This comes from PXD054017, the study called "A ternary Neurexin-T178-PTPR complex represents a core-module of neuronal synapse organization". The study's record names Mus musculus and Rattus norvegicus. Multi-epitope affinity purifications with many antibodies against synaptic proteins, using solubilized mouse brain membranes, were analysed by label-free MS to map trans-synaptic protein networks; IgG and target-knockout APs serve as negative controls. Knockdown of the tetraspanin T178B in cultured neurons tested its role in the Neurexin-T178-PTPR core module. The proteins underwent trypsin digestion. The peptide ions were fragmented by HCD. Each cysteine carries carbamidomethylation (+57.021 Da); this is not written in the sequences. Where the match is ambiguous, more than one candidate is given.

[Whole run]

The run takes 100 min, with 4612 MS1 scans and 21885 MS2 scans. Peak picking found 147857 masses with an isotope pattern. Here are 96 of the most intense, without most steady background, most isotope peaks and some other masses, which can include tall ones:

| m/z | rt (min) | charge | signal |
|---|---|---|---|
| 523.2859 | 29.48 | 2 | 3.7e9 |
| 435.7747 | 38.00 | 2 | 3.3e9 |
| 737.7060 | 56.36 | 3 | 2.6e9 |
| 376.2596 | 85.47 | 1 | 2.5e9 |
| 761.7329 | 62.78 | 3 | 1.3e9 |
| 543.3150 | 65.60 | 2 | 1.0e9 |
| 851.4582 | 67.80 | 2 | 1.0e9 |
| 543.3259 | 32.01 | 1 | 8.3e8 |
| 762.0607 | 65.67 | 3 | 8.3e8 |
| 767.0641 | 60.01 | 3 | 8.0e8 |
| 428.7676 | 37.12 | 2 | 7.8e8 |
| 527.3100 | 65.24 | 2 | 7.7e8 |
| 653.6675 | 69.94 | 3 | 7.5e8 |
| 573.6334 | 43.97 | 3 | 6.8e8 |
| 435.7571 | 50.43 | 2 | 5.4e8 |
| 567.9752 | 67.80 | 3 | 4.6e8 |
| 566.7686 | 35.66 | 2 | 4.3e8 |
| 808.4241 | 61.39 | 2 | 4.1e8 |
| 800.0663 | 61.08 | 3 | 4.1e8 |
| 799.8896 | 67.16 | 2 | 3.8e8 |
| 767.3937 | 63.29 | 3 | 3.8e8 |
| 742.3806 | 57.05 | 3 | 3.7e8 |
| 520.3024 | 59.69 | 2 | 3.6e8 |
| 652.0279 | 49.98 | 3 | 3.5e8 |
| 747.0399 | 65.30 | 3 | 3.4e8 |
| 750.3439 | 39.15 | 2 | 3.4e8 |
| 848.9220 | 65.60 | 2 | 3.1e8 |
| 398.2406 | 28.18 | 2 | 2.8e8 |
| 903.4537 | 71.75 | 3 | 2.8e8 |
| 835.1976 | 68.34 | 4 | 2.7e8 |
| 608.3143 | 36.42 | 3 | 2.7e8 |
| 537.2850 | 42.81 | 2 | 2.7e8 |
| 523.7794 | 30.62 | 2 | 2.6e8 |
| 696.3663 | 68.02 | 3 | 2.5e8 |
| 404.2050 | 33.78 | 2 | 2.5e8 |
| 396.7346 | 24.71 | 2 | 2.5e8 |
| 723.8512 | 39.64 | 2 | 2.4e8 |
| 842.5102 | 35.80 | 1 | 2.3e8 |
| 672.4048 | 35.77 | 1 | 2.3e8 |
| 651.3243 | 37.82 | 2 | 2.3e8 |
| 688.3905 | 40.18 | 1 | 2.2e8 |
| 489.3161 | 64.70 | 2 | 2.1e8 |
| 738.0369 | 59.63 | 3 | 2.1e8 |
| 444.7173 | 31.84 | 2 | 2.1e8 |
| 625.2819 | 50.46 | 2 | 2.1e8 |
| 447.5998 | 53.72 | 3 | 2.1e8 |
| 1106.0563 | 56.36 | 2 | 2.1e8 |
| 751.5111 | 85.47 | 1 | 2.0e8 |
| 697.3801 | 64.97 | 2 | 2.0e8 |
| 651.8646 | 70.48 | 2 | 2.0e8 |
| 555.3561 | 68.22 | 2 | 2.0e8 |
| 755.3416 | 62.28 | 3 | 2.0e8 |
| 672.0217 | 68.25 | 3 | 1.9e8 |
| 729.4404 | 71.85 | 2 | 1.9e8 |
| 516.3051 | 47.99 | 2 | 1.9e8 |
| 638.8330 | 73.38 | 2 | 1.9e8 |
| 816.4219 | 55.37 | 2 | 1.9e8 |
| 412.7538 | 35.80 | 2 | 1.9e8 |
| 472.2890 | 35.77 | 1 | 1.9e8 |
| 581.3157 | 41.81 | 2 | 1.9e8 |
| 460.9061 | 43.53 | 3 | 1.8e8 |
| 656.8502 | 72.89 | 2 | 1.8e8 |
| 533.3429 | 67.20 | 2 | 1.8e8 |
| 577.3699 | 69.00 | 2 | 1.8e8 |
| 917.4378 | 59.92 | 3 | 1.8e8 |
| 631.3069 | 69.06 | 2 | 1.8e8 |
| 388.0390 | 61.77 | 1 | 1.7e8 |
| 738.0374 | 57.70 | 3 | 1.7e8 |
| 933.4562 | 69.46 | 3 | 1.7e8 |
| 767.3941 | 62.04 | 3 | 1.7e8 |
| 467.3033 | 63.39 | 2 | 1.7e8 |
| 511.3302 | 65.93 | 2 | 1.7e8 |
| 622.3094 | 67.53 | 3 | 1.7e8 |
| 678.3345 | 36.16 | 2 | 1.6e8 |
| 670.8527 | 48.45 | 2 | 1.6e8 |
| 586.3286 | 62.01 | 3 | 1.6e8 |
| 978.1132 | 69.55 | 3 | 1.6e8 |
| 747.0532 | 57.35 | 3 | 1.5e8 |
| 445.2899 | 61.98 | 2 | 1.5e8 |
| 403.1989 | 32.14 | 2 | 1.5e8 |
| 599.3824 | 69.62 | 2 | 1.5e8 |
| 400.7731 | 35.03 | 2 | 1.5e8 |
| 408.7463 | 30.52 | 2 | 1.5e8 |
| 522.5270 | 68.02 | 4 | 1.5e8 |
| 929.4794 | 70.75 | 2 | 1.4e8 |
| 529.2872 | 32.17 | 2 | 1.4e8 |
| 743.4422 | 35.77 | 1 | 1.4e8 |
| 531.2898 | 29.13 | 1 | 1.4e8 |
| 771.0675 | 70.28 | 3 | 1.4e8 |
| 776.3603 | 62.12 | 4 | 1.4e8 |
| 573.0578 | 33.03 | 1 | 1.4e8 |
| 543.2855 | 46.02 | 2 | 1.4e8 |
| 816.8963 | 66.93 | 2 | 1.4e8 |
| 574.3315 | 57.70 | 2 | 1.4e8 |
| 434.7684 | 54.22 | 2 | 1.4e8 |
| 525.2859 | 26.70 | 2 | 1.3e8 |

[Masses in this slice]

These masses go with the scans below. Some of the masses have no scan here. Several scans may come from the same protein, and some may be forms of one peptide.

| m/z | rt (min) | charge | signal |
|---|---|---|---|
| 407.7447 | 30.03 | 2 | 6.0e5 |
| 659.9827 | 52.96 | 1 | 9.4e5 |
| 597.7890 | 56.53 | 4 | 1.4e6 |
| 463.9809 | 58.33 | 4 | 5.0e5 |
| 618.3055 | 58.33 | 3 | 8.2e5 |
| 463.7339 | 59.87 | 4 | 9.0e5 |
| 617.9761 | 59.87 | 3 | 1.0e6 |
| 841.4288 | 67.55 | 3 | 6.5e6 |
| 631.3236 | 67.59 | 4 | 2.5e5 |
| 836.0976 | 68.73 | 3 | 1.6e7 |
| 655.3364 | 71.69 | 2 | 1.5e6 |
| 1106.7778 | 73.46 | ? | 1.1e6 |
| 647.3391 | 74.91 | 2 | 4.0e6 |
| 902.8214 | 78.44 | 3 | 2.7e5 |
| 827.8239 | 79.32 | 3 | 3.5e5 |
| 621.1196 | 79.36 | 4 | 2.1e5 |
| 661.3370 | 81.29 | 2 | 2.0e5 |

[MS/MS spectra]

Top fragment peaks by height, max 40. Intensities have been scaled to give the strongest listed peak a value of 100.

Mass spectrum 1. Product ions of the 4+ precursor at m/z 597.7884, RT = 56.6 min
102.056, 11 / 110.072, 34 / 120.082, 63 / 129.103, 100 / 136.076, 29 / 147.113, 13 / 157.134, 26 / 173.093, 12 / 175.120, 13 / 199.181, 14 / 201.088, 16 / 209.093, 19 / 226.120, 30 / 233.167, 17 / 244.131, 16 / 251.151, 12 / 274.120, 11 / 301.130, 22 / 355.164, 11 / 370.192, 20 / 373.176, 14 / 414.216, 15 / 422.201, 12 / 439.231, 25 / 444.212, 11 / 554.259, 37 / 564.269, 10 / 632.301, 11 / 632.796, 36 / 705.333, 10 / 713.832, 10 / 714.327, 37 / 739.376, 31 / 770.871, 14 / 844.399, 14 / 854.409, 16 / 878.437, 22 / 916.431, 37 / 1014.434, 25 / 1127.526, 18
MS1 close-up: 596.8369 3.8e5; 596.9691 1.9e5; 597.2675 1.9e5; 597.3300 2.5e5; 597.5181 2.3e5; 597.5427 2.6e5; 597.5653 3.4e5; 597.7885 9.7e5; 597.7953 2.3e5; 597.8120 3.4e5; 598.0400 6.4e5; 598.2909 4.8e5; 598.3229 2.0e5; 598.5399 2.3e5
Assignments: 175.12 y1 | 439.23 y3 | 554.26 y4 | 739.38 y6 | 370.19 y6++ | 854.41 y7 | 1014.43 y8 | 1127.53 y9 | 564.27 y9++ | 632.80 y10++ | 422.20 y10+++ | 714.33 y11++ | 770.87 y12++ | 844.40 y13++ | 916.43 y15++ | 244.13 b2 | 373.18 b3 | 444.21 b4 | 705.33 y11-H2O++ | 226.12 b2-H2O | 355.16 b3-H2O | 173.09 internal EA-CO | 201.09 internal EA | 251.15 internal HL | 301.13 internal YH | 414.22 internal IYH | 102.06 immonium E | 110.07 immonium H | 120.08 immonium F | 136.08 immonium Y
Best match: DKEALGSFIYHLCN[+0.9840]GKDTYR
Chance of being right: 99%

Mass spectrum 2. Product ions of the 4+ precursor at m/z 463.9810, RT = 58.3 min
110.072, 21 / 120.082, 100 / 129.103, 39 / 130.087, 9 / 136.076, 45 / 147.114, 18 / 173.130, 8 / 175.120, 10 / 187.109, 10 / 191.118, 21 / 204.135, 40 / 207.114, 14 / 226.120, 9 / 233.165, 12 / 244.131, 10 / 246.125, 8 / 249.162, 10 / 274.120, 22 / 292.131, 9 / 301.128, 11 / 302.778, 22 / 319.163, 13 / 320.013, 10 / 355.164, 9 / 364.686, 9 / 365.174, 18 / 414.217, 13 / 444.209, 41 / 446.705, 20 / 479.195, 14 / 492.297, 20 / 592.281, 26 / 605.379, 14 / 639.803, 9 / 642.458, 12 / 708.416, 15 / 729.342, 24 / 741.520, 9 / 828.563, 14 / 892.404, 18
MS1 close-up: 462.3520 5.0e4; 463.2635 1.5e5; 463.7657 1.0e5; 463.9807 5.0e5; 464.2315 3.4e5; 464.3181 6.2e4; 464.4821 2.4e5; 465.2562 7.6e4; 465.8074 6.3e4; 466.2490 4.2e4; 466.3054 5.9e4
Against scan 1, the neutral mass is about 535.23 Da lighter. Shared peaks include that scan's b2 and b4. Moved by the same mass, divided by the ion's charge: scan 1's y8 to 479.20 (y4 here), y10++ to 365.17 (y6++ here), y11++ to 446.71 (y7++ here).
Assignments: 147.11 y1 | 204.14 y2 | 319.16 y3 | 479.20 y4 | 592.28 y5 | 729.34 y6 | 365.17 y6++ | 892.40 y7 | 446.71 y7++ | 244.13 b2 | 444.21 b4 | 129.10 y1-H2O | 130.09 y1-NH3 | 187.11 y2-NH3 | 639.80 y11-H2O++ | 226.12 b2-H2O | 355.16 b3-H2O | 274.12 internal GSF-H2O | 292.13 internal GSF | 414.22 internal IYH | 110.07 immonium H | 120.08 immonium F | 136.08 immonium Y
Best match: DKEALGSFIYHLCN[+0.9840]GK
Chance of being right: 99%

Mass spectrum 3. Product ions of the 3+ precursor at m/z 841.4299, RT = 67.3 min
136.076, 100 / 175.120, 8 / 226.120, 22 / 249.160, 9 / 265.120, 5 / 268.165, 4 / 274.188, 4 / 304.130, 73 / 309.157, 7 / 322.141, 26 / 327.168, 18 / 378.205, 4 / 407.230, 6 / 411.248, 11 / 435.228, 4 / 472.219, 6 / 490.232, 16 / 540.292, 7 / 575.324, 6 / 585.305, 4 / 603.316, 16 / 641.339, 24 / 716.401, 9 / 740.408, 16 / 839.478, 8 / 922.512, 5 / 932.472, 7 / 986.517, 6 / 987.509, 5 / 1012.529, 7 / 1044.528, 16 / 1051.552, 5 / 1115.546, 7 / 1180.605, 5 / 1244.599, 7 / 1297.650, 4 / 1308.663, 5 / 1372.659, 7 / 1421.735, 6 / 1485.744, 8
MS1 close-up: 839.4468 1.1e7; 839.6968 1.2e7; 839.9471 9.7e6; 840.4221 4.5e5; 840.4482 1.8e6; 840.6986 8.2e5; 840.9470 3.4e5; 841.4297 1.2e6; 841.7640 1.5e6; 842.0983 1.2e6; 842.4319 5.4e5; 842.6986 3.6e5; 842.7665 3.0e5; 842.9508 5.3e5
Assignments: 175.12 y1 | 274.19 y2 | 411.25 y3 | 540.29 y4 | 641.34 y5 | 740.41 y6 | 839.48 y7 | 986.52 y8 | 1115.55 y9 | 1244.60 y10 | 1372.66 y11 | 1485.74 y12 | 1044.53 y17++ | 322.14 b3 | 435.23 b4 | 922.51 y8-CH4SO | 1051.55 y9-CH4SO | 1180.61 y10-CH4SO | 1308.66 y11-CH4SO | 1421.74 y12-CH4SO | 1012.53 y17-CH4SO++ | 304.13 b3-H2O | 407.23 a4 | 226.12 internal PQ | 265.12 internal TY | 309.16 internal PQT-H2O | 327.17 internal PQT | 378.21 internal TYL | 490.23 internal PQTY | 603.32 internal PQTYI | 716.40 internal PQTYII | 136.08 immonium Y
Best match: GTYLPQTYIIQEEM[+15.9949]VVTEHVR
Chance of being right: 99%

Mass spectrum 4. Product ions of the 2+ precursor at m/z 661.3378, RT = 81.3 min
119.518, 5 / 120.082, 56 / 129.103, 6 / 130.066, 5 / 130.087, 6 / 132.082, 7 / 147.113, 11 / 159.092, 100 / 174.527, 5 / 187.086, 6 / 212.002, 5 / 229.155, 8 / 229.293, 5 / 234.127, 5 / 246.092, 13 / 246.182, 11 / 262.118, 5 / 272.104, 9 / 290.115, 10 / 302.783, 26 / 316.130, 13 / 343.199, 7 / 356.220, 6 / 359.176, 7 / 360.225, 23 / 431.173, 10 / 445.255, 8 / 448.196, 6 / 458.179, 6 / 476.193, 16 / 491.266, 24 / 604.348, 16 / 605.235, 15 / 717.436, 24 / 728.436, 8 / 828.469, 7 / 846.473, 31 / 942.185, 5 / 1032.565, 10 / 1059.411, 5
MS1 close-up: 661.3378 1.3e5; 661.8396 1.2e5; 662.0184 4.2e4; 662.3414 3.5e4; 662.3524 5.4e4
Assignments: 147.11 y1 | 246.18 y2 | 360.23 y3 | 491.27 y4 | 604.35 y5 | 717.44 y6 | 846.47 y7 | 1032.57 y8 | 290.12 b2 | 476.19 b3 | 605.24 b4 | 129.10 y1-H2O | 130.09 y1-NH3 | 229.16 y2-NH3 | 343.20 y3-NH3 | 828.47 y7-H2O | 272.10 b2-H2O | 458.18 b3-H2O | 262.12 a2 | 448.20 a3 | 246.09 internal MN | 316.13 internal WE | 356.22 internal ELL | 359.18 internal LMN | 120.08 immonium F | 159.09 immonium W
Best match: [+27.9949]-NFWELLMNVK
Chance of being right: 90%

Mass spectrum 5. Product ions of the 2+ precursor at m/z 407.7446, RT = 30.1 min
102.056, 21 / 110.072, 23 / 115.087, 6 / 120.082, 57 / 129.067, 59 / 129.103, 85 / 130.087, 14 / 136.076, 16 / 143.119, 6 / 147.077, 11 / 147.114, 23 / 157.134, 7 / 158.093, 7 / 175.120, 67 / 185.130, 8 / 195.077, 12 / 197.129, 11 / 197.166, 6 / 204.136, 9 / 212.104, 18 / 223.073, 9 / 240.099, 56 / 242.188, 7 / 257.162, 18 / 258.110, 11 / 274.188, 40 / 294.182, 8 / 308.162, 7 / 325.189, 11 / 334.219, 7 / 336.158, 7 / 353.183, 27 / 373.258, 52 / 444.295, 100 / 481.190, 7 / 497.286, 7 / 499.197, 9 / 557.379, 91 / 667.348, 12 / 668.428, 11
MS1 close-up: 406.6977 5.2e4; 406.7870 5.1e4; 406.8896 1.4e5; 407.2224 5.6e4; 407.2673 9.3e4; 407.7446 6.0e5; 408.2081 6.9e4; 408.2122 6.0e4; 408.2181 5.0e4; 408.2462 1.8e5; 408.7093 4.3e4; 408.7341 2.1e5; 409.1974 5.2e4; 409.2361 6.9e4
Assignments: 175.12 y1 | 274.19 y2 | 444.30 y4 | 557.38 y5 | 258.11 b2 | 158.09 y1-NH3 | 257.16 y2-NH3 | 240.10 b2-H2O | 353.18 b3-H2O | 102.06 a1
Best match: EQLLGVR
Chance of being right: 90%

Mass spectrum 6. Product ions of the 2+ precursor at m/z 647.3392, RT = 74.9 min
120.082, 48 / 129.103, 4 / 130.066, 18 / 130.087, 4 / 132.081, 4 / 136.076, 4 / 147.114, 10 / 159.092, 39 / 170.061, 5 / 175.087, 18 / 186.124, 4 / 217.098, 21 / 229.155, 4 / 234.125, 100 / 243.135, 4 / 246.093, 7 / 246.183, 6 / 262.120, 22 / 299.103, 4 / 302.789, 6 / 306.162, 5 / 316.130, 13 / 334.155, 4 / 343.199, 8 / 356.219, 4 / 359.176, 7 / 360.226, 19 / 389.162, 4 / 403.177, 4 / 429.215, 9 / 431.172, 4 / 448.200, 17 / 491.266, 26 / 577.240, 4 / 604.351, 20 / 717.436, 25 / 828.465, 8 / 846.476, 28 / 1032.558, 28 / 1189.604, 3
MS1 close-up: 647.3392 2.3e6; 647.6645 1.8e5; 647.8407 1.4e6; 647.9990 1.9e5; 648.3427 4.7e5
Compared with scan 4, this peptide measures about 28.00 Da lighter. The peaks in common include scan 4's y1, y2, y3, y4, y5, y6, y7 and y8. Moved by the same mass: scan 4's b2 to 262.12, b3 to 448.20, b4 to 577.24.
Assignments: 147.11 y1 | 246.18 y2 | 360.23 y3 | 491.27 y4 | 604.35 y5 | 717.44 y6 | 846.48 y7 | 1032.56 y8 | 262.12 b2 | 448.20 b3 | 577.24 b4 | 129.10 y1-H2O | 130.09 y1-NH3 | 229.16 y2-NH3 | 343.20 y3-NH3 | 828.47 y7-H2O | 431.17 b3-NH3 | 234.13 a2 | 243.14 internal EL | 246.09 internal MN | 306.16 internal FW-CO | 316.13 internal WE | 334.16 internal FW | 356.22 internal ELL | 359.18 internal LMN | 429.22 internal WEL | 120.08 immonium F | 159.09 immonium W
Best match: NFWELLMNVK
Chance of being right: 99%

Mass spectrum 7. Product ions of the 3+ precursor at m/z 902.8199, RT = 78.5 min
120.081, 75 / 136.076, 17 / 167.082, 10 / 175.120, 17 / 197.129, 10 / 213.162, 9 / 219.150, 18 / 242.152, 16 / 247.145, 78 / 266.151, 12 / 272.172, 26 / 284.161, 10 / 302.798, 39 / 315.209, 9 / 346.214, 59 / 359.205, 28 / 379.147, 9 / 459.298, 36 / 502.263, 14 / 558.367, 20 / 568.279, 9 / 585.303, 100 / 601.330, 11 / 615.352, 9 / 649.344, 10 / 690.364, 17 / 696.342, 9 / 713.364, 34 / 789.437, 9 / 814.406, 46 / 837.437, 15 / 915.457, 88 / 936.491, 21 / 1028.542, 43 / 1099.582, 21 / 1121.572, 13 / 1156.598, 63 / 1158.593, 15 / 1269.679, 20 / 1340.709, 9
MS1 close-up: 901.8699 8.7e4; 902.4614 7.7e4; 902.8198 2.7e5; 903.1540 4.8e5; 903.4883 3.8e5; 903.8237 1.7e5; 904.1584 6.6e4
Assignments: 175.12 y1 | 272.17 y2 | 359.21 y3 | 585.30 y5 | 713.36 y6 | 814.41 y7 | 915.46 y8 | 1028.54 y9 | 1099.58 y10 | 1156.60 y11 | 1269.68 y12 | 1340.71 y13 | 247.15 b2 | 346.21 b3 | 459.30 b4 | 558.37 b5 | 789.44 b7 | 568.28 y5-NH3 | 696.34 y6-NH3 | 219.15 a2 | 213.16 internal VL | 242.15 internal AIG | 266.15 internal PSV-H2O | 284.16 internal PSV | 379.15 internal CAF | 615.35 internal PSVFAI | 120.08 immonium F
Best match: VFVLVCAFPSVFAIGALTTQPESPR
Chance of being right: 99%

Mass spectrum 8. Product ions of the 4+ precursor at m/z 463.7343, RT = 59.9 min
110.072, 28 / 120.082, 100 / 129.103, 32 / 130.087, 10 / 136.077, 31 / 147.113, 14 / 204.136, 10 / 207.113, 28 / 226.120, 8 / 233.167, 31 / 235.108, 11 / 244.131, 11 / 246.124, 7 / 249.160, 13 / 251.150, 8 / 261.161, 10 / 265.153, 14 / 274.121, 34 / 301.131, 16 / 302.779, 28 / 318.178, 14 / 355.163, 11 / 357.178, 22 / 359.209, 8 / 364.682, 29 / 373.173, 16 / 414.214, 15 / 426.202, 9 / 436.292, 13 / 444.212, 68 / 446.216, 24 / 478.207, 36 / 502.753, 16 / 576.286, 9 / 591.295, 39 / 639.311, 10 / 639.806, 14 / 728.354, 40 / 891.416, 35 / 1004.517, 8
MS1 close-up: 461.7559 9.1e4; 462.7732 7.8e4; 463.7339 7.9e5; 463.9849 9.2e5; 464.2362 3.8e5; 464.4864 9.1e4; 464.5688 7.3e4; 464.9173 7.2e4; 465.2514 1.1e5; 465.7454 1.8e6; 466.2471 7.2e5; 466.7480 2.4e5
Relative to scan 2, the neutral mass is about 0.99 Da lighter. Recurring here: that scan's b2, b4, y1 and y2. Moved by the same mass, divided by the ion's charge: that scan's y3 to 318.18, y4 to 478.21, y5 to 591.30, y6 to 728.35, y6++ to 364.68.
Assignments: 147.11 y1 | 204.14 y2 | 318.18 y3 | 478.21 y4 | 591.30 y5 | 728.35 y6 | 364.68 y6++ | 891.42 y7 | 446.22 y7++ | 1004.52 y8 | 502.75 y8++ | 576.29 y9++ | 244.13 b2 | 373.17 b3 | 444.21 b4 | 129.10 y1-H2O | 130.09 y1-NH3 | 639.31 y11-H2O++ | 639.81 y11-NH3++ | 226.12 b2-H2O | 355.16 b3-H2O | 426.20 b4-H2O | 207.11 internal SF-CO | 233.17 internal FI-CO | 235.11 internal SF | 251.15 internal HL | 261.16 internal FI | 274.12 internal LC | 301.13 internal YH | 414.21 internal IYH | 110.07 immonium H | 120.08 immonium F | 136.08 immonium Y
Best match: DKEALGSFIYHLCNGK
Chance of being right: 99%

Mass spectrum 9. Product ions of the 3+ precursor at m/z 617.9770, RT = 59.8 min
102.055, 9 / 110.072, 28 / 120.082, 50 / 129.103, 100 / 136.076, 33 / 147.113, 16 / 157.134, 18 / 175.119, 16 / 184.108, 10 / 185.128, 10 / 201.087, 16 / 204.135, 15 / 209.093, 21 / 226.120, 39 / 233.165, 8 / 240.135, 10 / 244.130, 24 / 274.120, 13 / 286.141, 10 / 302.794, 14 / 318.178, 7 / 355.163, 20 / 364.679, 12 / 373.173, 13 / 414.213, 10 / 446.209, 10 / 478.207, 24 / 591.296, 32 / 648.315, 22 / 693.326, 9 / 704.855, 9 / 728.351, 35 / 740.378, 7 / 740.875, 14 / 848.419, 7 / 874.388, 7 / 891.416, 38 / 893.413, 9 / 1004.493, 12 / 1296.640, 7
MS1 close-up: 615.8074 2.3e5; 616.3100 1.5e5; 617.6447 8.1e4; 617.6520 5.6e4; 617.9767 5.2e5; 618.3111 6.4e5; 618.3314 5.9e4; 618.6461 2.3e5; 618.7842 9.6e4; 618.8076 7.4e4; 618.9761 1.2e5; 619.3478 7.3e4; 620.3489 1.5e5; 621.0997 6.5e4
The same neutral mass as scan 8, at another charge and at about the same time. Recurring here: scan 8's y2, y3, y4, y5, y6, y6++, y7 and y7++.
Assignments: 147.11 y1 | 204.14 y2 | 318.18 y3 | 478.21 y4 | 591.30 y5 | 728.35 y6 | 364.68 y6++ | 891.42 y7 | 446.21 y7++ | 1004.49 y8 | 648.32 y11++ | 704.86 y12++ | 740.38 y13++ | 244.13 b2 | 373.17 b3 | 848.42 b8 | 129.10 y1-H2O | 874.39 y7-NH3 | 226.12 b2-H2O | 355.16 b3-H2O | 157.13 internal AL-CO | 185.13 internal AL | 201.09 internal EA | 274.12 internal LC | 414.21 internal IYH | 102.06 immonium E | 110.07 immonium H | 120.08 immonium F | 136.08 immonium Y
Best match: DKEALGSFIYHLCNGK
Chance of being right: 99%

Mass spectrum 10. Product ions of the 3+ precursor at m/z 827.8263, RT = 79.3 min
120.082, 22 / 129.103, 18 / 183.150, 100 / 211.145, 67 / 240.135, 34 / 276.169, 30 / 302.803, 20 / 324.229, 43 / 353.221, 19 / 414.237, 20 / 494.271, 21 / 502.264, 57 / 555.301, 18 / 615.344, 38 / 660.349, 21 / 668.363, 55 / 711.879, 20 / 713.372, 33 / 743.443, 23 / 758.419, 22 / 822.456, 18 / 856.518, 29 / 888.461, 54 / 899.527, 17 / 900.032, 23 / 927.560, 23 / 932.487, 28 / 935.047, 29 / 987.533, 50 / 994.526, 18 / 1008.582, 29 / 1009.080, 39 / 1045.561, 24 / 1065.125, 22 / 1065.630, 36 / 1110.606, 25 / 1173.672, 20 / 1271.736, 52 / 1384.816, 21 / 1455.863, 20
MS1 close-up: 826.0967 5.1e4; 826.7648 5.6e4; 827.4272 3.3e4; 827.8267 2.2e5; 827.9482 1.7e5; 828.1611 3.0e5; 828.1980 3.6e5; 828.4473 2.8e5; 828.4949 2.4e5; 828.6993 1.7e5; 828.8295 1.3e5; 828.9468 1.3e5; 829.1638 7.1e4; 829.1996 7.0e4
Assignments: 276.17 y2 | 502.26 y4 | 615.34 y5 | 743.44 y6 | 856.52 y7 | 927.56 y8 | 1271.74 y12 | 1384.82 y13 | 1455.86 y14 | 899.53 y18++ | 935.05 y19++ | 1008.58 y20++ | 1065.13 y21++ | 240.14 b3 | 353.22 b4 | 324.23 internal PIL | 120.08 immonium F | 900.03 y18++ isotope | 1009.08 y20++ isotope | 1065.63 y21++ isotope
Best match: AAPILFASAALALGSSLALKLPETR
Chance of being right: 99%
Likely co-fragmented peptide: RNELFLDVLESVNLLMSPQGQVLSAHVSGR/4 at m/z 827.95, with 555.30 y5 | 660.35 b5 | 713.37 y7 | 888.46 b7 | 987.53 b8 | 1110.61 y11

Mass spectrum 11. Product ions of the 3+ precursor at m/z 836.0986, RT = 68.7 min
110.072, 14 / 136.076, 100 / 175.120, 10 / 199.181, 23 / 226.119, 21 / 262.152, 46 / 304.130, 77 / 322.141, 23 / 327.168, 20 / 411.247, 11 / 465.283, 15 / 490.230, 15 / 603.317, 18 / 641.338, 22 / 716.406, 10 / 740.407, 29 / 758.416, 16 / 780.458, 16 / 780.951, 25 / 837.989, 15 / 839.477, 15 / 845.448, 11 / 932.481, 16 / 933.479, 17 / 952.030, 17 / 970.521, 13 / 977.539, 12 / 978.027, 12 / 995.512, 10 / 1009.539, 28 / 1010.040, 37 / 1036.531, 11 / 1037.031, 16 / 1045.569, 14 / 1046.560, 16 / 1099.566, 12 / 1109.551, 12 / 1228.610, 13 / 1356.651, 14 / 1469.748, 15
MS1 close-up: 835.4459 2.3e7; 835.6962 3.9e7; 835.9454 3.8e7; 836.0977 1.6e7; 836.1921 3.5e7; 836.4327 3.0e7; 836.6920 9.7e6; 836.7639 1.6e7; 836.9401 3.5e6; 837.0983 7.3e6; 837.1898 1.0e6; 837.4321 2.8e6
Compared with scan 3, the neutral mass is about 15.99 Da lighter. Shared peaks include scan 3's b3, y1, y3, y5, y6 and y7. Shifted by that mass: scan 3's y8 to 970.52, y9 to 1099.57, y10 to 1228.61, y11 to 1356.65, y12 to 1469.75.
Assignments: 175.12 y1 | 411.25 y3 | 641.34 y5 | 740.41 y6 | 839.48 y7 | 970.52 y8 | 1099.57 y9 | 1228.61 y10 | 1356.65 y11 | 1469.75 y12 | 1036.53 y17++ | 322.14 b3 | 304.13 b3-H2O | 226.12 internal PQ | 327.17 internal PQT | 490.23 internal PQTY | 603.32 internal PQTYI | 716.41 internal PQTYII | 110.07 immonium H | 136.08 immonium Y | 1037.03 y17++ isotope
Best match: GTYLPQTYIIQEEMVVTEHVR
Chance of being right: 99%

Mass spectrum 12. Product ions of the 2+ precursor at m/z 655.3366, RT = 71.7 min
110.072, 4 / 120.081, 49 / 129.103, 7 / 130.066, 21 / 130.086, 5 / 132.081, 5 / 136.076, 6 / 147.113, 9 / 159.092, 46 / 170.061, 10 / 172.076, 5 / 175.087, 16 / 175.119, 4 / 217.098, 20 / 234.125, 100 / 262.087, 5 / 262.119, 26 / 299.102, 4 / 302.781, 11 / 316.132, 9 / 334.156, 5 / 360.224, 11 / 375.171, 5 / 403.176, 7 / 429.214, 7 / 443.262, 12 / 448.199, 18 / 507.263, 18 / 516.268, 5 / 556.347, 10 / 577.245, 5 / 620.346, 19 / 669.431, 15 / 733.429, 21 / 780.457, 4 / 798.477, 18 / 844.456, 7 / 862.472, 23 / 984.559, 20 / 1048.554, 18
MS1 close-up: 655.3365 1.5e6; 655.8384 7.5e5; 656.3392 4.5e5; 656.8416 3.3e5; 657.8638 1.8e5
Compared with scan 6, this peptide measures about 15.99 Da heavier. Shared peaks include that scan's b2, b3, b4, y1 and y3. Moved by the same mass: scan 6's y4 to 507.26, y5 to 620.35, y6 to 733.43, y7 to 862.47, y8 to 1048.55.
Assignments: 147.11 y1 | 360.22 y3 | 507.26 y4 | 620.35 y5 | 733.43 y6 | 862.47 y7 | 1048.55 y8 | 262.12 b2 | 448.20 b3 | 577.25 b4 | 129.10 y1-H2O | 130.09 y1-NH3 | 443.26 y4-CH4SO | 556.35 y5-CH4SO | 669.43 y6-CH4SO | 798.48 y7-CH4SO | 844.46 y7-H2O | 984.56 y8-CH4SO | 516.27 y8-NH3++ | 234.13 a2 | 262.09 internal M[+15.9949]N | 316.13 internal WE | 334.16 internal FW | 375.17 internal LM[+15.9949]N | 429.21 internal WEL | 120.08 immonium F | 159.09 immonium W
Best match: NFWELLM[+15.9949]NVK
Chance of being right: 99%

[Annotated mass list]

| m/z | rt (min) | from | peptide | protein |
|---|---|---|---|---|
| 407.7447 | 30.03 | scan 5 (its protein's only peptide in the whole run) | EQLLGVR | Hkdc1 (rests on one peptide) |
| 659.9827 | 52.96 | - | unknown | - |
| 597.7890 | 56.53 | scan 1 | DKEALGSFIYHLCN[+0.9840]GKDTYR | Itm2c |
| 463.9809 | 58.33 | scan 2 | DKEALGSFIYHLCN[+0.9840]GK | Itm2c |
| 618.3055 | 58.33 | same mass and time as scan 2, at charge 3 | DKEALGSFIYHLCN[+0.9840]GK | Itm2c |
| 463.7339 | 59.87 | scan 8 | DKEALGSFIYHLCNGK | Itm2c |
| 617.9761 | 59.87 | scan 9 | DKEALGSFIYHLCNGK | Itm2c |
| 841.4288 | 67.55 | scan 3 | GTYLPQTYIIQEEM[+15.9949]VVTEHVR | Itm2c |
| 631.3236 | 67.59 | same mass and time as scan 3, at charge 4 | GTYLPQTYIIQEEM[+15.9949]VVTEHVR | Itm2c |
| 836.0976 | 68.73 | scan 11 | GTYLPQTYIIQEEMVVTEHVR | Itm2c |
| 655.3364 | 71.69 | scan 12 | NFWELLM[+15.9949]NVK | Itm2c |
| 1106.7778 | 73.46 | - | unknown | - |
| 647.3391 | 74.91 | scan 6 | NFWELLMNVK | Itm2c |
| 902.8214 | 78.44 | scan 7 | VFVLVCAFPSVFAIGALTTQPESPR | Sv2a |
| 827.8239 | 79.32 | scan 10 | AAPILFASAALALGSSLALKLPETR | Sv2a |
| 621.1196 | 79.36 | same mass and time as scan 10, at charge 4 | AAPILFASAALALGSSLALKLPETR | Sv2a |
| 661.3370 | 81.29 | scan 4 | [+27.9949]-NFWELLMNVK | Itm2c |

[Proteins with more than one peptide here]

- Scans 1, 2, 3, 4, 6, 8, 9, 11 and 12: 4 peptides of Integral membrane protein 2C (Itm2c, Q5PQL7, Rattus norvegicus). These scans cover residues 180-189 and 191-231 of its 269 residues.
- Scans 7 and 10: 2 peptides of Synaptic vesicle glycoprotein 2A (Sv2a, Q02563, Rattus norvegicus). These scans cover residues 335-359 and 713-737 of its 742 residues.